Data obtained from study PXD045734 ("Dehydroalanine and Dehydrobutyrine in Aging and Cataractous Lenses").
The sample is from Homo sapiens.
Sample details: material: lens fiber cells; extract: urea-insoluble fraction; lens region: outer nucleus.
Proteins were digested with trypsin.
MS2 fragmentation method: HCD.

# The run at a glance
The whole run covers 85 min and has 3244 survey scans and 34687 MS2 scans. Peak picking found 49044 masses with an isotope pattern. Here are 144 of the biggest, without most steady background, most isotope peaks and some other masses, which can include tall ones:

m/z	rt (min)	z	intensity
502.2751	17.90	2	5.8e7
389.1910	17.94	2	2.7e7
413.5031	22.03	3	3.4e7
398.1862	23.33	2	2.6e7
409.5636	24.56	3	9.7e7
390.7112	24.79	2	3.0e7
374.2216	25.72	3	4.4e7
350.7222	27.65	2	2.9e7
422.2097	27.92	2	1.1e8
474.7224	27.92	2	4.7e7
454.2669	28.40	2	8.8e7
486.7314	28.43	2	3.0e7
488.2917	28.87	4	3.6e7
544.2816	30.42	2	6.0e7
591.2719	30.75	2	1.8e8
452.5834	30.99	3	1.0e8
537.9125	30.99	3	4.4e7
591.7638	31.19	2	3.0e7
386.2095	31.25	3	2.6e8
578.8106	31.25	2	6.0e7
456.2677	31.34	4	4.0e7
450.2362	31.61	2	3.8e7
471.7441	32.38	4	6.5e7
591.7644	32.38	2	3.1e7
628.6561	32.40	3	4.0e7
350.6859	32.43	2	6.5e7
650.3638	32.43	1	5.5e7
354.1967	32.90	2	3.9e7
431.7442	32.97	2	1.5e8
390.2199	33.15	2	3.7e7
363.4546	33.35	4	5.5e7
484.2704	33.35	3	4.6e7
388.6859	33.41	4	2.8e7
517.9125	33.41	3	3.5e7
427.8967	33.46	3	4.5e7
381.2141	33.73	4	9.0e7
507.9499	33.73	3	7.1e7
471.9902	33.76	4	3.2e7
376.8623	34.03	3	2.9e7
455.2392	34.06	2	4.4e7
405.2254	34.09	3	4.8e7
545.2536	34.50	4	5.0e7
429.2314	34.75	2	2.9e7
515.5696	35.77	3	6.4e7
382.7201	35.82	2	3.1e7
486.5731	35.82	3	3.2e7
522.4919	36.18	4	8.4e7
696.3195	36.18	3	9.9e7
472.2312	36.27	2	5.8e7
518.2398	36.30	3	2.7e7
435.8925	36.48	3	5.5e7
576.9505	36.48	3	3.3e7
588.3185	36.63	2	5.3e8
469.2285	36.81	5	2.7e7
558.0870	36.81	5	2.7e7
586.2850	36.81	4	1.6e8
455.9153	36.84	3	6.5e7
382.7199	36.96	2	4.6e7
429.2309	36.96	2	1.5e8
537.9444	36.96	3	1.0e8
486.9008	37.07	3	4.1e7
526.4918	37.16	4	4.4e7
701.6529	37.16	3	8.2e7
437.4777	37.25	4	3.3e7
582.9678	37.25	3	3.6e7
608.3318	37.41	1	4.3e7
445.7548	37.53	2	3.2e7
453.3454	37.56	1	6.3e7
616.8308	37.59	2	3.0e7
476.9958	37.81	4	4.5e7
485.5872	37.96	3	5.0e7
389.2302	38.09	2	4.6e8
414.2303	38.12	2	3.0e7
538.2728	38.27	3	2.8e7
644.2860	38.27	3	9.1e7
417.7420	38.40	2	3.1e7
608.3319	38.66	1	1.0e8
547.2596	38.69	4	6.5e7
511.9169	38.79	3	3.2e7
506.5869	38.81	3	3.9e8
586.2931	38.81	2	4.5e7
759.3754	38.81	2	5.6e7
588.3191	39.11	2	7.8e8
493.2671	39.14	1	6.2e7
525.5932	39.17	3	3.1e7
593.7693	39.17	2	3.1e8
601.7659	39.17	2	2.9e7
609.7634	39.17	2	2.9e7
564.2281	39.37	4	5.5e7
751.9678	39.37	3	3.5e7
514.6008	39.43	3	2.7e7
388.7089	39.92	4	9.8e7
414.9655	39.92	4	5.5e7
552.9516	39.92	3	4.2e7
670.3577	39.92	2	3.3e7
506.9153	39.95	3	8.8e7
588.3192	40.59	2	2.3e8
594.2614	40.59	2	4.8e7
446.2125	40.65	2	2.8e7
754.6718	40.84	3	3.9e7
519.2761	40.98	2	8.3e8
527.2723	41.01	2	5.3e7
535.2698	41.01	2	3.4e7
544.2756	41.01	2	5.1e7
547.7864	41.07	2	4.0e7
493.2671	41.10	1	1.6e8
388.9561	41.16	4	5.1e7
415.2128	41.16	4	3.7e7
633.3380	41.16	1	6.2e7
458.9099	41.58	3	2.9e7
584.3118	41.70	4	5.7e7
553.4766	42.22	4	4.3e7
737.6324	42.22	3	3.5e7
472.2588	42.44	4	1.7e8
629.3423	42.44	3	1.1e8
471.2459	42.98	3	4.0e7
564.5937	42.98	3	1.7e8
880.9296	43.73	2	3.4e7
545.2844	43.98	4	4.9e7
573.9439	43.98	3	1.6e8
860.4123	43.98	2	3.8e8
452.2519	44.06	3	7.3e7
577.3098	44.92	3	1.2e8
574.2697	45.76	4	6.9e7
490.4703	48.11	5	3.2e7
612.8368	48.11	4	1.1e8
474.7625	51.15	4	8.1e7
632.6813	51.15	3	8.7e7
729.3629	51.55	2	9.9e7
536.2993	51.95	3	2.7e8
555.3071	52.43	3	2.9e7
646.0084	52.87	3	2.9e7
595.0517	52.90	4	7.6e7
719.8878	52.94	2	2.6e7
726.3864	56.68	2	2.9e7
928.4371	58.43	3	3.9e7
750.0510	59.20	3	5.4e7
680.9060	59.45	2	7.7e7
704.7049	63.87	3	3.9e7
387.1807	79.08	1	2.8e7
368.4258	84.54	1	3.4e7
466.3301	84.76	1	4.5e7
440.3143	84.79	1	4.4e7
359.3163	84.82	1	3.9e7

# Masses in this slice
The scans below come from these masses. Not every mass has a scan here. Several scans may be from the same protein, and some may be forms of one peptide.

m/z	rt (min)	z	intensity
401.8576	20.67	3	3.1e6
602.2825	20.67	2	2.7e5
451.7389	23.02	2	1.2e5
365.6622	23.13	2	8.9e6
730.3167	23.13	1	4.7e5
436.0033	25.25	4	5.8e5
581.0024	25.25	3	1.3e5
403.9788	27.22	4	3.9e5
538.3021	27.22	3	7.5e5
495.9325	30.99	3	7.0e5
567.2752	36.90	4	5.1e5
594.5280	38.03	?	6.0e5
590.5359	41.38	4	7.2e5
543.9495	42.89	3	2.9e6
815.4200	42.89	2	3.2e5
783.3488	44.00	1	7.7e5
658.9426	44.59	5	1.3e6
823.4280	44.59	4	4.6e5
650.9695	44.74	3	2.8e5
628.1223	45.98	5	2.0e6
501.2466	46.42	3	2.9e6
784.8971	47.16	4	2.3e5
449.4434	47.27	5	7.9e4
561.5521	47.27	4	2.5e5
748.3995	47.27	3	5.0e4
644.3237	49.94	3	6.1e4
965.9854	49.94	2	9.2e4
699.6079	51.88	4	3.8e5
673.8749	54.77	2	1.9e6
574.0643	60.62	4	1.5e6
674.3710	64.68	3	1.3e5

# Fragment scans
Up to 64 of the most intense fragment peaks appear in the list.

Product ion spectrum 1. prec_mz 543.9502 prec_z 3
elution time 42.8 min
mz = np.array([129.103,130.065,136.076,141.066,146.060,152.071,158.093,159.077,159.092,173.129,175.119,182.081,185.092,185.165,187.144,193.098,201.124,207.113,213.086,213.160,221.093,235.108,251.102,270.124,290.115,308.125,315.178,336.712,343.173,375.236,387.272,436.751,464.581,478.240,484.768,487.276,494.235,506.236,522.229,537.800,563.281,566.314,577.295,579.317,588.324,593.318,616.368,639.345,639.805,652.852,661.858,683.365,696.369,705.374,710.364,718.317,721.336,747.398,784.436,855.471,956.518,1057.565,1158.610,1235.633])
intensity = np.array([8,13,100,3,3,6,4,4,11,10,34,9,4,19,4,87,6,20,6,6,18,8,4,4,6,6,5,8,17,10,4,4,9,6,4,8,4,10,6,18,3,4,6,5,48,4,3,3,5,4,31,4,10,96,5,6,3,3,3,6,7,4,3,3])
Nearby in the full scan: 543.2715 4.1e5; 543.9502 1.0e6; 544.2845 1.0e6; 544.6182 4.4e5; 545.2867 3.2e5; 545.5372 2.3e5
Assignment: GYSFTTTAEREIVR
Certainty: 99%
Other contenders: none
From: Actin, cytoplasmic 2 (ACTG1, P63261) (or a close relative)
Interpreted peaks: imm Y = 136.076, y12++ = 705.374, a2+ = 193.098, y10++ = 588.324, y1+ = 175.119, y11++ = 661.858, int(SF-CO) = 207.113, int(IV-CO) = 185.165, b2+ = 221.093, y9++ = 537.800, y12-H2O++ = 696.369, y8++ = 487.276, int(SF) = 235.108, y5++ = 336.712, y8-NH3+ = 956.518, y7-NH3+ = 855.471, int(IV) = 213.160, b3-H2O+ = 290.115, b3+ = 308.125, y10-H2O++ = 579.317, y1-NH3+ = 158.093, int(YS) = 251.102, y11-H2O++ = 652.852, y7++ = 436.751, y9-NH3+ = 1057.565, y3+ = 387.272, y6-NH3+ = 784.436, y10-NH3+ = 1158.610

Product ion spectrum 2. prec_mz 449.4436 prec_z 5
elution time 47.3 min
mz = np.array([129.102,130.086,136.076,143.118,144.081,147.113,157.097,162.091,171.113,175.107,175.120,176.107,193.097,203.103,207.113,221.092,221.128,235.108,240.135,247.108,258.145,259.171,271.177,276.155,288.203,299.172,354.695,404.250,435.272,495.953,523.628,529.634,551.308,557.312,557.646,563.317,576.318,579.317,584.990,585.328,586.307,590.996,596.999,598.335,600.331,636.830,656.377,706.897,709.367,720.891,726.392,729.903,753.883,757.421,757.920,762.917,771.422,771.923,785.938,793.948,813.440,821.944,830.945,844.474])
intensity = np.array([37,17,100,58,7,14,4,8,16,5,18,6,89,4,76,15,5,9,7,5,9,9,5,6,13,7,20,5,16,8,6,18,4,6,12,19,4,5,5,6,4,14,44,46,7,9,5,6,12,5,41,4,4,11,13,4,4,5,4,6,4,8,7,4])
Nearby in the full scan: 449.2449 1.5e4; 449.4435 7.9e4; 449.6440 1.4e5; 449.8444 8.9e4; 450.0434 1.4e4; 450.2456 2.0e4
Compared with scan 1, the neutral mass is about 613.35 Da heavier. Recurring here: scan 1's b2+. Moved by the same mass, divided by the ion's charge: that scan's y8++ to 793.948 (y13++ here), y9++ to 844.474 (y14++ here).
Assignment: GYSFTTTAEREIVRDIKEK
Certainty: 99%
Other contenders: none
From: Actin, cytoplasmic 2 (ACTG1, P63261) (or a close relative)
Interpreted peaks: imm Y = 136.076, a2+ = 193.097, y15+++ = 596.999, y1-H2O+ = 129.102, y14+++ = 563.317, y13+++ = 529.634, y1-NH3+ = 130.086, b2+ = 221.092, y1+ = 147.113, y2-H2O+ = 258.145, y4++ = 259.171, y12+++ = 495.953, y2+ = 276.155, y13++ = 793.948, y3+ = 404.250, y14++ = 844.474

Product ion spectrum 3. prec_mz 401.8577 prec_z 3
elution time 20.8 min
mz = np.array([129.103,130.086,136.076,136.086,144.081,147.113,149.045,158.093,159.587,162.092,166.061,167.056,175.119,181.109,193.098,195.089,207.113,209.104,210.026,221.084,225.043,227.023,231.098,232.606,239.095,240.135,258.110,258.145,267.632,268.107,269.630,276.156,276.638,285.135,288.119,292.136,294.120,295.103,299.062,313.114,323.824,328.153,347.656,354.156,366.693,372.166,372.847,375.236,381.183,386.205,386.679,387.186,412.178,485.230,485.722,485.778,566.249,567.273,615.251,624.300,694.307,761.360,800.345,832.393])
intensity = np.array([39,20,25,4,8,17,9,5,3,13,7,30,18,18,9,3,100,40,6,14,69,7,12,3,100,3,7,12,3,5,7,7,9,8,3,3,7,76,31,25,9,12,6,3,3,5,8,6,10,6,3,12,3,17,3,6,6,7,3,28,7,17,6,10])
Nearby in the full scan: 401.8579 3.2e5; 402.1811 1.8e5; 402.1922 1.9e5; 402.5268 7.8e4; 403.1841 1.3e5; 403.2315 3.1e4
Assignment: SFHAHGYQEK
Certainty: 99%
Other contenders: none
From: Beta-crystallin B2 (CRYBB2, P43320)
Interpreted peaks: a2+ = 207.113, y1-H2O+ = 129.103, y5+ = 624.300, imm Y = 136.076, y1-NH3+ = 130.086, y6+ = 761.360, y8++ = 485.230, y1+ = 147.113, y2-H2O+ = 258.145, y3-NH3+ = 387.186, y7+ = 832.393, y6++ = 381.183, y8+++ = 323.824, y9+++ = 372.847, y4+ = 567.273, y2+ = 276.156, y3-H2O+ = 386.205, b7+ = 800.345, b3+ = 372.166, b3-H2O+ = 354.156

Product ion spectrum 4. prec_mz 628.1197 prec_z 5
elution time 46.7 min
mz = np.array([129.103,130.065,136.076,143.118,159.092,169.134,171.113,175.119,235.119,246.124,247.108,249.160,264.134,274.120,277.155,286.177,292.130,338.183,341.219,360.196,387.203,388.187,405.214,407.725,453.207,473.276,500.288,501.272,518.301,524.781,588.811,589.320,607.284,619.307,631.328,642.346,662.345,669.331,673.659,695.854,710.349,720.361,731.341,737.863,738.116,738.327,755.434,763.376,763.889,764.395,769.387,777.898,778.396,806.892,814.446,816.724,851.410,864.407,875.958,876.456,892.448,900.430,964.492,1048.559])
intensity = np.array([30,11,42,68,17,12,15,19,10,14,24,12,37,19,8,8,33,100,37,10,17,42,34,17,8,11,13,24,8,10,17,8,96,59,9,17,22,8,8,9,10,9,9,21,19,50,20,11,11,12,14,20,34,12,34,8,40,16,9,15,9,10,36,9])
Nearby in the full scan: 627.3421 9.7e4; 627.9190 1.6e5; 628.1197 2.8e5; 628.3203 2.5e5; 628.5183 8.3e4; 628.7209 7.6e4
Assignment: GLQYLLEKGDYKDSSDFGAPHPQVQ[Deamidated]SVR isolated at M+1
Certainty: 85%
Other contenders: none
From: Beta-crystallin B2 (CRYBB2, P43320)
Interpreted peaks: a2+ = 143.118, y17+++ = 619.307, imm Y = 136.076, y7+ = 814.446, int(LQY) = 405.214, y12++ = 662.345, y1+ = 175.119, y7++ = 407.725, y11++ = 588.811, y16++ = 864.407, b2+ = 171.113, y15++ = 806.892, y14++ = 763.376, b8++ = 473.276, y9++ = 524.781, y9+ = 1048.559, y22+++ = 816.724, y18+++ = 673.659, int(LQYL) = 518.301

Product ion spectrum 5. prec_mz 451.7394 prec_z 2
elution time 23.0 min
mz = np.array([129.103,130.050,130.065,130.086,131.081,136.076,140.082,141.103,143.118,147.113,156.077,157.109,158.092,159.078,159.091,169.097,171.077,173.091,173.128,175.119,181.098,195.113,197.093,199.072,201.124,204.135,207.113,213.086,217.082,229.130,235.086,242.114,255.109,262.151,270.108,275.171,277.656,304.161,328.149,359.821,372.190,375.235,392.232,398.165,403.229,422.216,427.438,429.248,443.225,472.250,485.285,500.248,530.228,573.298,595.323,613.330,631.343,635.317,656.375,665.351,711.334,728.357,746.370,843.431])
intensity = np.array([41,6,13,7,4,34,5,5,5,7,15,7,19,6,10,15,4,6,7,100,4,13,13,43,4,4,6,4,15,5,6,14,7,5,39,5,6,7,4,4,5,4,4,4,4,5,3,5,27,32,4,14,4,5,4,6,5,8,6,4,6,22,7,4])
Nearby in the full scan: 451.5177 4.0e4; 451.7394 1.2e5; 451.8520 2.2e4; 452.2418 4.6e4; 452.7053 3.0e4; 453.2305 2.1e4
Assignment: RDVEVER
Certainty: 95%
Other contenders: none
From: Plectin (PLEC, Q15149)
Interpreted peaks: y1+ = 175.119, a4+ = 472.250, precursor-NH3++ = 443.225, b6+ = 728.357, y1-NH3+ = 158.092, b4-NH3++ = 242.114, b4+ = 500.248, b2-NH3+ = 255.109, y1-H2O+ = 157.109, y2+ = 304.161, y6+ = 746.370, b6-NH3+ = 711.334, y5-H2O+ = 613.330, y5+ = 631.343, y3+ = 403.229

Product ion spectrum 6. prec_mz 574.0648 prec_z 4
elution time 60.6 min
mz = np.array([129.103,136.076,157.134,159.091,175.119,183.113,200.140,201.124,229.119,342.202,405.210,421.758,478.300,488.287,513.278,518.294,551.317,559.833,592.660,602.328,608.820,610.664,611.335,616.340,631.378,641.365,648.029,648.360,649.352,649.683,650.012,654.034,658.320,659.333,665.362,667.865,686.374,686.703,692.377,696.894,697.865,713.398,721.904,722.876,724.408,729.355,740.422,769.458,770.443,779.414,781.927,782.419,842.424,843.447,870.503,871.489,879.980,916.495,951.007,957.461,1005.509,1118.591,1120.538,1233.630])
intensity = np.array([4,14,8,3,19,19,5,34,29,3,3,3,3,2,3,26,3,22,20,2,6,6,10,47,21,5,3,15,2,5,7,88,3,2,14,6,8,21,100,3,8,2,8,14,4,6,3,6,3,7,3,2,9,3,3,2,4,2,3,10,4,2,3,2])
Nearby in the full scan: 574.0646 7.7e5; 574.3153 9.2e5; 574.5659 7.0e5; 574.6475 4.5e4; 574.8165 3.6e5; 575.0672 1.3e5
Assignment: no peptide assigned

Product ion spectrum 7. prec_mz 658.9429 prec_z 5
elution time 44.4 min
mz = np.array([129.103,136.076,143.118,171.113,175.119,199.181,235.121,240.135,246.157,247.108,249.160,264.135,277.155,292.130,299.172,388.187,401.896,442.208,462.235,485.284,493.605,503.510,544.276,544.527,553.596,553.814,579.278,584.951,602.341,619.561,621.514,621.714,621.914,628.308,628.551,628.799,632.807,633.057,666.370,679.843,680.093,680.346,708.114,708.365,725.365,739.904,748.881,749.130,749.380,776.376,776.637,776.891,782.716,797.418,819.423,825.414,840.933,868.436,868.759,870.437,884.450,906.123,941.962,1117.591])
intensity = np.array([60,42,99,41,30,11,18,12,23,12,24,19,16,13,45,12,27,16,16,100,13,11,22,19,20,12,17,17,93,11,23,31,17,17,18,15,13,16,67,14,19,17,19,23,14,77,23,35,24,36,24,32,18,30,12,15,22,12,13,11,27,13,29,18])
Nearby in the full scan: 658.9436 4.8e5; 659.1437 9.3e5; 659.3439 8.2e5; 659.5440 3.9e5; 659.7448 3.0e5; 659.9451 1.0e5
Assignment: GLQYLLEKGDYKDSSDFGAPHPQVQSVRR
Certainty: 99%
Other contenders: none
From: Beta-crystallin B2 (CRYBB2, P43320)
Interpreted peaks: y8++ = 485.284, a2+ = 143.118, y10++ = 602.341, y13++ = 739.904, y12++ = 666.370, b3+ = 299.172, imm Y = 136.076, b2+ = 171.113, y14++ = 797.418, y1+ = 175.119, y17++ = 941.962, y16++ = 884.450, y10+++ = 401.896, int(YL-CO) = 249.160, y15++ = 840.933, int(QY-CO) = 264.135, int(PH) = 235.121, y21+++ = 782.716, b10+ = 1117.591, y17+++ = 628.308, int(YL) = 277.155, b4+ = 462.235, y22+++ = 825.414, y19+++ = 725.365, y13+++ = 493.605, int(QY) = 292.130, y24+++ = 906.123, y9++ = 553.814

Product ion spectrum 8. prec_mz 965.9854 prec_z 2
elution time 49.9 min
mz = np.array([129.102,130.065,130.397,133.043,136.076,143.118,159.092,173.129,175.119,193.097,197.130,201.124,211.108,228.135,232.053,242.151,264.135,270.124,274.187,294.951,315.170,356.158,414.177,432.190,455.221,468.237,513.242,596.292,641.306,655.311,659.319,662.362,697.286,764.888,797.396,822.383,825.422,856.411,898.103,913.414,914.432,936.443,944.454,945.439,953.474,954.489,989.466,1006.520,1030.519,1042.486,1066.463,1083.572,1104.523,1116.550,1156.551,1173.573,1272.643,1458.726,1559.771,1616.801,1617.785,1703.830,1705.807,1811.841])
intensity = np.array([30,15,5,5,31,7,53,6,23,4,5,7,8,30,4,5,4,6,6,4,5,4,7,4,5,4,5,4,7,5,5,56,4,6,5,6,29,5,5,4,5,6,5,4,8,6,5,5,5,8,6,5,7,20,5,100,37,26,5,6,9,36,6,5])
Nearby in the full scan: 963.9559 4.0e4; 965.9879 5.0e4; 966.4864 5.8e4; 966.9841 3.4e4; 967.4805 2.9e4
Assignment: VQSGTWVGYQYPGYRGL
Certainty: 99%
Other contenders: none
From: Beta-crystallin B2 (CRYBB2, P43320)
Interpreted peaks: y10+ = 1173.573, y6+ = 662.362, imm W = 159.092, y11+ = 1272.643, y15+ = 1703.830, imm Y = 136.076, b2+ = 228.135, y7+ = 825.422, y12+ = 1458.726, y9+ = 1116.550, b2-NH3+ = 211.108, y8+ = 953.474, b6-H2O+ = 641.306, y14+ = 1616.801, b3+ = 315.170, y10-NH3+ = 1156.551, b5-H2O+ = 455.221, b8-H2O+ = 797.396, y13+ = 1559.771, b6+ = 659.319, int(SGTW) = 432.190

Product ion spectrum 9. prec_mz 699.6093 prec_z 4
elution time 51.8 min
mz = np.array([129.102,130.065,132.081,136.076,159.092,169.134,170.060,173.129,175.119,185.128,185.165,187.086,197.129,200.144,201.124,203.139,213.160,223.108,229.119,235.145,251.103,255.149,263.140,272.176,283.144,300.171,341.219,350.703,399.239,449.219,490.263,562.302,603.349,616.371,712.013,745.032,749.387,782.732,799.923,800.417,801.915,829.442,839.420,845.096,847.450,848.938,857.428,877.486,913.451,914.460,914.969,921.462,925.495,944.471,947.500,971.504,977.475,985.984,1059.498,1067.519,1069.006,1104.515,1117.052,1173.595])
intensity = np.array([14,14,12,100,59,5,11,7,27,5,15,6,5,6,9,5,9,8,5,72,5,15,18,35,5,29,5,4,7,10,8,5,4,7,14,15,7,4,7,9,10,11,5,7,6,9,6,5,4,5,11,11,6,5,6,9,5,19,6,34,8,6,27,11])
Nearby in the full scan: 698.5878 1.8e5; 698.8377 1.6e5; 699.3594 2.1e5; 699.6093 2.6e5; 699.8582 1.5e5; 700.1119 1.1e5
Assignment: YVWLVYEQDRPLKC[Carbamidomethyl]DEPILSN[Deamidated]R isolated at M+1
Certainty: 90%
Other contenders: none
From: Phosphatidylethanolamine-binding protein 1 (PEBP1, P30086)
Interpreted peaks: imm Y = 136.076, a2+ = 235.145, imm W = 159.092, int(WL-CO) = 272.176, y17++ = 1067.519, int(WL) = 300.171, y1+ = 175.119, y18++ = 1117.052, y16++ = 985.984, b2+ = 263.140, int(LV-CO) = 185.165, y18+++ = 745.032, y17+++ = 712.013, y7+ = 829.442, y19++ = 1173.595, y15++ = 921.462, b3+ = 449.219, int(LS) = 201.124, int(LV) = 213.160, y4+ = 490.263, int(LS-CO) = 173.129, y13++ = 799.923, int(VWL) = 399.239, y14++ = 857.428, y8+ = 944.471, y16-NH3++ = 977.475, b4+ = 562.302, y19+++ = 782.732, y6++ = 350.703, y5+ = 603.349

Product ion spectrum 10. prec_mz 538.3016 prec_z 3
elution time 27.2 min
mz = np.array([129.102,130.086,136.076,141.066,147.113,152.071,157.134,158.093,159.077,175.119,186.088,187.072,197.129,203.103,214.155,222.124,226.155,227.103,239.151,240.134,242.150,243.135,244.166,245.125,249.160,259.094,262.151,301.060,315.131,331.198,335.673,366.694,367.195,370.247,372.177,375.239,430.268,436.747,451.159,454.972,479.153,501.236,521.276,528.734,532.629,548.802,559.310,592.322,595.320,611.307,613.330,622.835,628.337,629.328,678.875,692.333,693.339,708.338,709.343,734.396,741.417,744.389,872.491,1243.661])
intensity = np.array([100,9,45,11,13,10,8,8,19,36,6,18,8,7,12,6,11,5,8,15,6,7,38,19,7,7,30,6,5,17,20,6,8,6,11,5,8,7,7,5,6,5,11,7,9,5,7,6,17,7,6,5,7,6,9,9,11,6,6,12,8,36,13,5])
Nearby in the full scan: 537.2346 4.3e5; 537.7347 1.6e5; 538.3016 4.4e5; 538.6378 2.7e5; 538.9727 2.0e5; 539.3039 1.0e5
Assignment: KQIEELKGQEVSPK
Certainty: 99%
Other contenders: none
From: Ubiquitin carboxyl-terminal hydrolase isozyme L1 (UCHL1, P09936)
Interpreted peaks: y1-H2O+ = 129.102, y2+ = 244.166, y7+ = 744.389, y6-NH3++ = 335.673, y3+ = 331.198, b2-NH3+ = 240.134, y1+ = 147.113, y8+ = 872.491, y13-NH3++ = 734.396, y2-H2O+ = 226.155, int(IEE) = 372.177, y12++ = 678.875, precursor-NH3+++ = 532.629, y1-NH3+ = 130.086, b2-H2O+ = 239.151, b6+ = 741.417, y4+ = 430.268, b5-NH3+ = 611.307, b5+ = 628.337, y5+ = 559.310, y8++ = 436.747, y11-H2O++ = 613.330, b10++ = 592.322, b3+ = 370.247, y11+ = 1243.661, y10-H2O++ = 548.802, int(GQE) = 315.131

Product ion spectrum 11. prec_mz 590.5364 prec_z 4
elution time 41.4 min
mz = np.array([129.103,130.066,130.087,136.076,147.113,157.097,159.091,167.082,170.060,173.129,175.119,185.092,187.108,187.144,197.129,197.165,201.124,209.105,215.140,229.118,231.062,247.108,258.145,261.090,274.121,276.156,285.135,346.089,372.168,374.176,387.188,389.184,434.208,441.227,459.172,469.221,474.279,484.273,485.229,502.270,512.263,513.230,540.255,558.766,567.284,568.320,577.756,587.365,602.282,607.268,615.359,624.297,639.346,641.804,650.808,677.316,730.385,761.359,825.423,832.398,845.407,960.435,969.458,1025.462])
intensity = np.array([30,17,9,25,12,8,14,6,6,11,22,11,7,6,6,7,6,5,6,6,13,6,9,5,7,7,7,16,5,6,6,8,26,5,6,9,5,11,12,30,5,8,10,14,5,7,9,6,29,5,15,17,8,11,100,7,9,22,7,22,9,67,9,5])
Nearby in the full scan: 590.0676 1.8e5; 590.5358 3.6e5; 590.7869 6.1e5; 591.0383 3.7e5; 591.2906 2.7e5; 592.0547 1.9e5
Compared with scan 3, the neutral mass is about 1155.57 Da heavier. Recurring here: scan 3's y1+, y2+, y4+, y5+, y6+, y7+ and y8++.
Assignment: KMEIIDDDVPSFHAHGYQEK
Certainty: 99%
Other contenders: none
From: Beta-crystallin B2 (CRYBB2, P43320)
Interpreted peaks: y11++ = 650.808, b8+ = 960.435, y1-H2O+ = 129.103, b4+ = 502.270, y10++ = 602.282, y11+++ = 434.208, imm Y = 136.076, y6+ = 761.359, y7+ = 832.398, y5+ = 624.297, int(DDD) = 346.089, b5+ = 615.359, y9++ = 558.766, int(DD) = 231.062, y8++ = 485.229, y1+ = 147.113, y11-H2O++ = 641.804, int(PS) = 185.092, int(PSFHA) = 540.255, y8+ = 969.458, b6+ = 730.385, y1-NH3+ = 130.087, int(PSFH) = 469.221, y2-H2O+ = 258.145, b7+ = 845.407, int(PS-CO) = 157.097, b3+ = 389.184, int(PSFHAH) = 677.316, y2+ = 276.156, int(FH) = 285.135, int(ID-CO) = 201.124, int(VP) = 197.129, int(PS-H2O) = 167.082, int(MEI) = 374.176, int(ID) = 229.118, y3-NH3+ = 387.188, int(IDDD) = 459.172, a4+ = 474.279, int(HA) = 209.105, y5-NH3+ = 607.268, int(SFH) = 372.168, int(ME) = 261.090, y4+ = 567.284

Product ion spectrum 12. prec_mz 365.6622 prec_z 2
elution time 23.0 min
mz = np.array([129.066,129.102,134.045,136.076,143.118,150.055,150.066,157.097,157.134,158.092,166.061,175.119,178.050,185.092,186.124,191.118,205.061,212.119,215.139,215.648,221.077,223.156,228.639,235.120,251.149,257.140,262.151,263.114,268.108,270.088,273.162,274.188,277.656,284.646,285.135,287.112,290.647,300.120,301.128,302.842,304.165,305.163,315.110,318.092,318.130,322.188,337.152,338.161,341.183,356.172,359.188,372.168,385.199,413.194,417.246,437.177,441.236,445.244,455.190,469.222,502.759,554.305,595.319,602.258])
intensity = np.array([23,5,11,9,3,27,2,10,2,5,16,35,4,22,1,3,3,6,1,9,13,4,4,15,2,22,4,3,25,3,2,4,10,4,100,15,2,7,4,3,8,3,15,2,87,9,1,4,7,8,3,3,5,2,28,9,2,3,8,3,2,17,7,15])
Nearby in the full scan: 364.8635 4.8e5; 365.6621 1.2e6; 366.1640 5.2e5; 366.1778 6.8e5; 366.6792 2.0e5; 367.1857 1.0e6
Assignment: GAFHPSN[Deamidated]
Certainty: 99%
Other contenders: none
From: Beta-crystallin B2 (CRYBB2, P43320)
Interpreted peaks: y3+ = 318.130, b2+ = 129.066, y5+ = 602.258, y2+ = 221.077, y1+ = 134.045, y4-H2O+ = 437.177, int(AFH) = 356.172, y4+ = 455.190, y3-H2O+ = 300.120, a4+ = 385.199, int(FHPS) = 469.222, b4+ = 413.194, y6++ = 337.152

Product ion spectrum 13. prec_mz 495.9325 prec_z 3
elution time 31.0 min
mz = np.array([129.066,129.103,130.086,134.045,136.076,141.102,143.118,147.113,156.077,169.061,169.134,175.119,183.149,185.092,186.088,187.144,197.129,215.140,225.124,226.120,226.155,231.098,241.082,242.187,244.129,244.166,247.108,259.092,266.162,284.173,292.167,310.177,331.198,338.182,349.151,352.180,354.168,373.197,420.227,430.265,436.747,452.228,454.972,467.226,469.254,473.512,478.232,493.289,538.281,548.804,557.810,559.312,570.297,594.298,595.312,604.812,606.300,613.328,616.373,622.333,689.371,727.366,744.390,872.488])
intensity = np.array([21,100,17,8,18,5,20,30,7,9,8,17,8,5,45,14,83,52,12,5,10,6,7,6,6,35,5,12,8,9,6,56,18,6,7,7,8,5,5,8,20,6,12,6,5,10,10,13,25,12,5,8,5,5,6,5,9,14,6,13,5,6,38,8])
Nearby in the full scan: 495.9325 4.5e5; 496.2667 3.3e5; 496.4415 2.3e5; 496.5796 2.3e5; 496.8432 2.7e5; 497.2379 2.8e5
Against scan 10, the neutral mass is about 127.11 Da lighter. Shared peaks include scan 10's y1+, y2+, y3+, y4+, y5+, y7+, y8+ and y8++.
Assignment: Q[Deamidated]IEELKGQEVSPK
Certainty: 55%
Other contenders: QIEELKGQEVSPK isolated at M+1 40%
The 1 Da shift has two readings: isotope or deamidation.
From: Ubiquitin carboxyl-terminal hydrolase isozyme L1 (UCHL1, P09936)
Interpreted peaks under the best match: y1-H2O+ = 129.103, a2+ = 215.140, y7+ = 744.390, y2+ = 244.166, y1+ = 147.113, y8++ = 436.747, y3+ = 331.198, y1-NH3+ = 130.086, y11-H2O++ = 613.328, y9++ = 493.289, y11++ = 622.333, b2-H2O+ = 225.124, y10-H2O++ = 548.804, y2-H2O+ = 226.155, y5+ = 559.312, y4+ = 430.265, y8+ = 872.488, b3-H2O+ = 354.168, y7-NH3+ = 727.366, y10++ = 557.810

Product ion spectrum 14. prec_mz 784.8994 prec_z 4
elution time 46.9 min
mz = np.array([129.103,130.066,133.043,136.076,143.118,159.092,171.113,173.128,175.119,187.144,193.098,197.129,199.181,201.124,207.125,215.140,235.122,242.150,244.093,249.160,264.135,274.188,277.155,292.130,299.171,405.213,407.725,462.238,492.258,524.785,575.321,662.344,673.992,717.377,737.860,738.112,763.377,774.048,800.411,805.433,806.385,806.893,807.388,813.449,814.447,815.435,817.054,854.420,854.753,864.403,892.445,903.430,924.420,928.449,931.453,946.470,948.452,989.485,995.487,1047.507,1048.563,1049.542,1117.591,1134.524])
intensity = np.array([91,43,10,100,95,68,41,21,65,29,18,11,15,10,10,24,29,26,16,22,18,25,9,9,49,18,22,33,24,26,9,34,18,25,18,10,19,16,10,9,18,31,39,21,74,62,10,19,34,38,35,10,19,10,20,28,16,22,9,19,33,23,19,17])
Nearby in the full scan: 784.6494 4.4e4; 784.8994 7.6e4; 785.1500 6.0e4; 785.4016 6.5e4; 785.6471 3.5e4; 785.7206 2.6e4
Assignment: GLQYLLEKGDYKDSSDFGAPHPQVQ[Deamidated]SVR isolated at M+1
Certainty: 90%
Other contenders: none
From: Beta-crystallin B2 (CRYBB2, P43320)
Interpreted peaks: imm Y = 136.076, a2+ = 143.118, y7+ = 814.447, y1+ = 175.119, b3+ = 299.171, b2+ = 171.113, y15++ M+1 = 807.388, y16++ = 864.403, y12++ = 662.344, y23+++ M+1 = 854.753, b4+ = 462.238, y9+ = 1048.563, y15++ = 806.893, int(PH) = 235.122, y25+++ = 946.470, int(LQ) = 242.150, y9++ = 524.785, y2+ = 274.188, y6+ = 717.377, y7++ = 407.725, int(YL-CO) = 249.160, y23+++ = 854.420, b10+ = 1117.591, y14++ = 763.377, int(QY-CO) = 264.135, int(LQY) = 405.213, int(PH-CO) = 207.125, b7-NH3+ = 800.411, y17++ = 928.449, b5+ = 575.321, int(QY) = 292.130, int(YL) = 277.155

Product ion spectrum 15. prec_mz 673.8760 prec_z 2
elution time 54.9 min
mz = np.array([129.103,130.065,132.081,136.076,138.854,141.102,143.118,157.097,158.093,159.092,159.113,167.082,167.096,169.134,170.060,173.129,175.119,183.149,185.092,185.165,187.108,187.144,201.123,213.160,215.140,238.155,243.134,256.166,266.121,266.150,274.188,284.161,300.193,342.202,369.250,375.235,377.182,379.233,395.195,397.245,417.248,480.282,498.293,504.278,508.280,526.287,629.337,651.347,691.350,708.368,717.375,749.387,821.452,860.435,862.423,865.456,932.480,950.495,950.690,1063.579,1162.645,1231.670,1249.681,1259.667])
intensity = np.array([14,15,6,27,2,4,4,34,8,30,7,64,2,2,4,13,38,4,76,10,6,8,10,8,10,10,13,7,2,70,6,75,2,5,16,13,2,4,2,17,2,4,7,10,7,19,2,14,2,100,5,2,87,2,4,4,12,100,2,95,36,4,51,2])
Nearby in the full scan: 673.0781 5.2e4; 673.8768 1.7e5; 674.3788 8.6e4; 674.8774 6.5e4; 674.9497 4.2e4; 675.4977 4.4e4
Assignment: SPVLEKSSM[Oxidation]PKK
Certainty: 75%
Other contenders: PSVLEKSSM[Oxidation]PKK 15%
The peaks leave doubt about the order of one residue pair.
From: Ladinin-1 (LAD1, O00515), if the peptide is right
Interpreted peaks under the best match: y8+ = 950.495, y9+ = 1063.579, y7+ = 821.452, b2+ = 185.092, b3+ = 284.161, b3-H2O+ = 266.150, b2-H2O+ = 167.082, y10+ = 1162.645, a2+ = 157.097, b5+ = 526.287, b4+ = 397.245, a4+ = 369.250, y1-H2O+ = 129.103, int(LE) = 243.134, y8-H2O+ = 932.480, int(VL-CO) = 185.165, int(LE-CO) = 215.140, int(VL) = 213.160, b5-H2O+ = 508.280, a3+ = 256.166, a5+ = 498.293, int(VLE) = 342.202, b4-H2O+ = 379.233

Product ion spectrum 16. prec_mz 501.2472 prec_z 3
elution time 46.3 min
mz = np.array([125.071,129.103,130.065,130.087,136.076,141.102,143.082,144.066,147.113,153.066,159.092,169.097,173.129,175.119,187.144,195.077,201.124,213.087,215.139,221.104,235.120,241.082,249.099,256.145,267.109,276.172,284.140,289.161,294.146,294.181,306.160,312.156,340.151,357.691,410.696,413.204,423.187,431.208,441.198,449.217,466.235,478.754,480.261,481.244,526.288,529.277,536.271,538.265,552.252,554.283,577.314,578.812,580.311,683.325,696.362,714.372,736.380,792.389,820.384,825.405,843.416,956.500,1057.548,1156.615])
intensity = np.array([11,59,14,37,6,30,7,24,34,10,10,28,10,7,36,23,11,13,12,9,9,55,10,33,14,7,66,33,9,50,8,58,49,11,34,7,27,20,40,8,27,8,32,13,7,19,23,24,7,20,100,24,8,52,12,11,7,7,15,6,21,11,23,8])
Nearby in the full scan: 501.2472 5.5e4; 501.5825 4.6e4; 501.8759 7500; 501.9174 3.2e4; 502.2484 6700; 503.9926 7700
Assignment: no confident match

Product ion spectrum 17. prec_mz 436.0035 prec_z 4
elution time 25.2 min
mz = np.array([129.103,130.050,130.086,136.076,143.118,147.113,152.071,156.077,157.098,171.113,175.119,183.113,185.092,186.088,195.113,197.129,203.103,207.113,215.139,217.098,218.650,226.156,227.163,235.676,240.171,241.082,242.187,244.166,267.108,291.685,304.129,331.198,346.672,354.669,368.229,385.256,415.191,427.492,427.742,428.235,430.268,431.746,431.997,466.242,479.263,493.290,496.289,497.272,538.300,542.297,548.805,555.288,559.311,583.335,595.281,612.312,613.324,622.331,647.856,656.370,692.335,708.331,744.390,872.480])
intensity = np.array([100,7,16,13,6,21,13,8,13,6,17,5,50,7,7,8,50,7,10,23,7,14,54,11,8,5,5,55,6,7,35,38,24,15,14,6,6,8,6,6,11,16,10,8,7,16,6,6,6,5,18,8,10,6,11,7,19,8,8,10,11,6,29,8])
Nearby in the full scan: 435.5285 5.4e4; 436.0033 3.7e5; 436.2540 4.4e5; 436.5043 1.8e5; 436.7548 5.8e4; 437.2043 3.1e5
Compared with scan 10, the neutral mass is about 128.10 Da heavier. Shared peaks include scan 10's y1+, y2+, y3+, y4+, y5+, y7+ and y8+. Moved by the same mass, divided by the ion's charge: that scan's b10++ to 656.370 (b11++ here).
Assignment: KKQIEELKGQEVSPK
Certainty: 99%
Other contenders: none
From: Ubiquitin carboxyl-terminal hydrolase isozyme L1 (UCHL1, P09936)
Interpreted peaks: b2++ = 129.103, y2+ = 244.166, int(SP) = 185.092, y3+ = 331.198, y7+ = 744.390, y1+ = 147.113, y11-H2O++ = 613.324, y10-H2O++ = 548.805, precursor-NH3++++ = 431.746, y9++ = 493.290, y1-NH3+ = 130.086, b3-NH3+ = 368.229, y2-H2O+ = 226.156, y3-H2O++ = 157.098, y4+ = 430.268, precursor-NH3++++ M+1 = 431.997, b11++ = 656.370, y5+ = 559.311, y8+ = 872.480, b11-NH3++ = 647.856, b2-NH3+ = 240.171, y11++ = 622.331, int(GQ) = 186.088, b10-NH3++ = 583.335, y8-NH3++ = 428.235, y8-H2O++ = 427.742, y14+++ = 538.300, b3+ = 385.256, int(LK) = 242.187

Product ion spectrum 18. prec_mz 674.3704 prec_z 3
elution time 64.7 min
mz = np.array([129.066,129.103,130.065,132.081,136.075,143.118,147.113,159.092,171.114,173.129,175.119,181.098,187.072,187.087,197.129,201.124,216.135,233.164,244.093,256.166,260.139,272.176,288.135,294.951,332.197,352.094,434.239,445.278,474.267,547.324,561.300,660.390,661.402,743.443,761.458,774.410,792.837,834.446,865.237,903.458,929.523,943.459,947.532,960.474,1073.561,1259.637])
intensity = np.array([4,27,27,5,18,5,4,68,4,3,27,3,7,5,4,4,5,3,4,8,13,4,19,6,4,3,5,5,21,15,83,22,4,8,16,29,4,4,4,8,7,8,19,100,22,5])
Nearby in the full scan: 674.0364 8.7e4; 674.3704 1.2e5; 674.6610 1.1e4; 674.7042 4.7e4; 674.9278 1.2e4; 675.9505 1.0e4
Assignment: SKFALITWIGENVSGLQ[Deamidated]R isolated at M+1
Certainty: 90%
Other contenders: none
From: Coactosin-like protein (COTL1, Q14019)
Interpreted peaks: y9+ = 960.474, y5+ = 561.300, imm W = 159.092, y7+ = 774.410, y1+ = 175.119, y10+ = 1073.561, y4+ = 474.267, b8+ = 947.532, int(TW) = 288.135, b7+ = 761.458, b5+ = 547.324, int(TW-CO) = 260.139, y8+ = 903.458, b7-H2O+ = 743.443, int(GE) = 187.072, b8-H2O+ = 929.523, b4+ = 434.239, y11+ = 1259.637, int(IG-CO) = 143.118, b2+ = 216.135, int(EN) = 244.093, int(FAL) = 332.197, int(IG) = 171.114

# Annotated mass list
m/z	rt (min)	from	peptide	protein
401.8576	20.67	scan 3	SFHAHGYQEK	CRYBB2
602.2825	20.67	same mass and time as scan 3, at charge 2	SFHAHGYQEK	CRYBB2
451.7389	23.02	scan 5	RDVEVER	PLEC
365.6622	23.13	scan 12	GAFHPSN[Deamidated]	CRYBB2
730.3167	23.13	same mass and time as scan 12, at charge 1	GAFHPSN[Deamidated]	CRYBB2
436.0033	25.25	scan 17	KKQIEELKGQEVSPK	UCHL1
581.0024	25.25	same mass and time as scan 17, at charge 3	KKQIEELKGQEVSPK	UCHL1
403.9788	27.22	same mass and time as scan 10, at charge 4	KQIEELKGQEVSPK	UCHL1
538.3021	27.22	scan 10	KQIEELKGQEVSPK	UCHL1
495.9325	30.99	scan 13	Q[Deamidated]IEELKGQEVSPK (uncertain)	UCHL1
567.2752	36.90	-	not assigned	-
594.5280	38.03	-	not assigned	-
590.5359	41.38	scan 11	KMEIIDDDVPSFHAHGYQEK	CRYBB2
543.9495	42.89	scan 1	GYSFTTTAEREIVR	ACTG1 (or a close relative)
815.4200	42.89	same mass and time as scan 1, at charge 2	GYSFTTTAEREIVR	ACTG1 (or a close relative)
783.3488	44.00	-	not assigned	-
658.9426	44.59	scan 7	GLQYLLEKGDYKDSSDFGAPHPQVQSVRR	CRYBB2
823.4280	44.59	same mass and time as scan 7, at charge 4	GLQYLLEKGDYKDSSDFGAPHPQVQSVRR	CRYBB2
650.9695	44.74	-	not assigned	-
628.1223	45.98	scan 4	GLQYLLEKGDYKDSSDFGAPHPQVQ[Deamidated]SVR isolated at M+1	CRYBB2
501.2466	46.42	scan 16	not assigned	-
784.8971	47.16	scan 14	GLQYLLEKGDYKDSSDFGAPHPQVQ[Deamidated]SVR isolated at M+1	CRYBB2
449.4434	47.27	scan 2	GYSFTTTAEREIVRDIKEK	ACTG1 (or a close relative)
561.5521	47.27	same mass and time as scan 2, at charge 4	GYSFTTTAEREIVRDIKEK	ACTG1 (or a close relative)
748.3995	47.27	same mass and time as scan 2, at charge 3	GYSFTTTAEREIVRDIKEK	ACTG1 (or a close relative)
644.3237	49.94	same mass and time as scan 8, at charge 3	VQSGTWVGYQYPGYRGL	CRYBB2
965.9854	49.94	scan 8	VQSGTWVGYQYPGYRGL	CRYBB2
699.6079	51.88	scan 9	YVWLVYEQDRPLKC[Carbamidomethyl]DEPILSN[Deamidated]R isolated at M+1	PEBP1
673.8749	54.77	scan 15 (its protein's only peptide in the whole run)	SPVLEKSSM[Oxidation]PKK (uncertain)	LAD1, if the peptide is right (rests on one peptide)
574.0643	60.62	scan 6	not assigned	-
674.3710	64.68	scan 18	SKFALITWIGENVSGLQ[Deamidated]R isolated at M+1	COTL1

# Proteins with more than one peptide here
- Scans 1 and 2: 2 peptides of Actin, cytoplasmic 2 (ACTG1, P63261). These scans cover residues 197-215 of its 375 residues. Each could also come from a close relative.
- Scans 3, 4, 7, 8, 11, 12 and 14: 6 peptides of Beta-crystallin B2 (CRYBB2, P43320). These scans cover residues 121-140, 146-189 and 199-205 of its 205 residues.
- Scans 10, 13 and 17: 3 peptides of Ubiquitin carboxyl-terminal hydrolase isozyme L1 (UCHL1, P09936). These scans cover residues 64-78 of its 223 residues.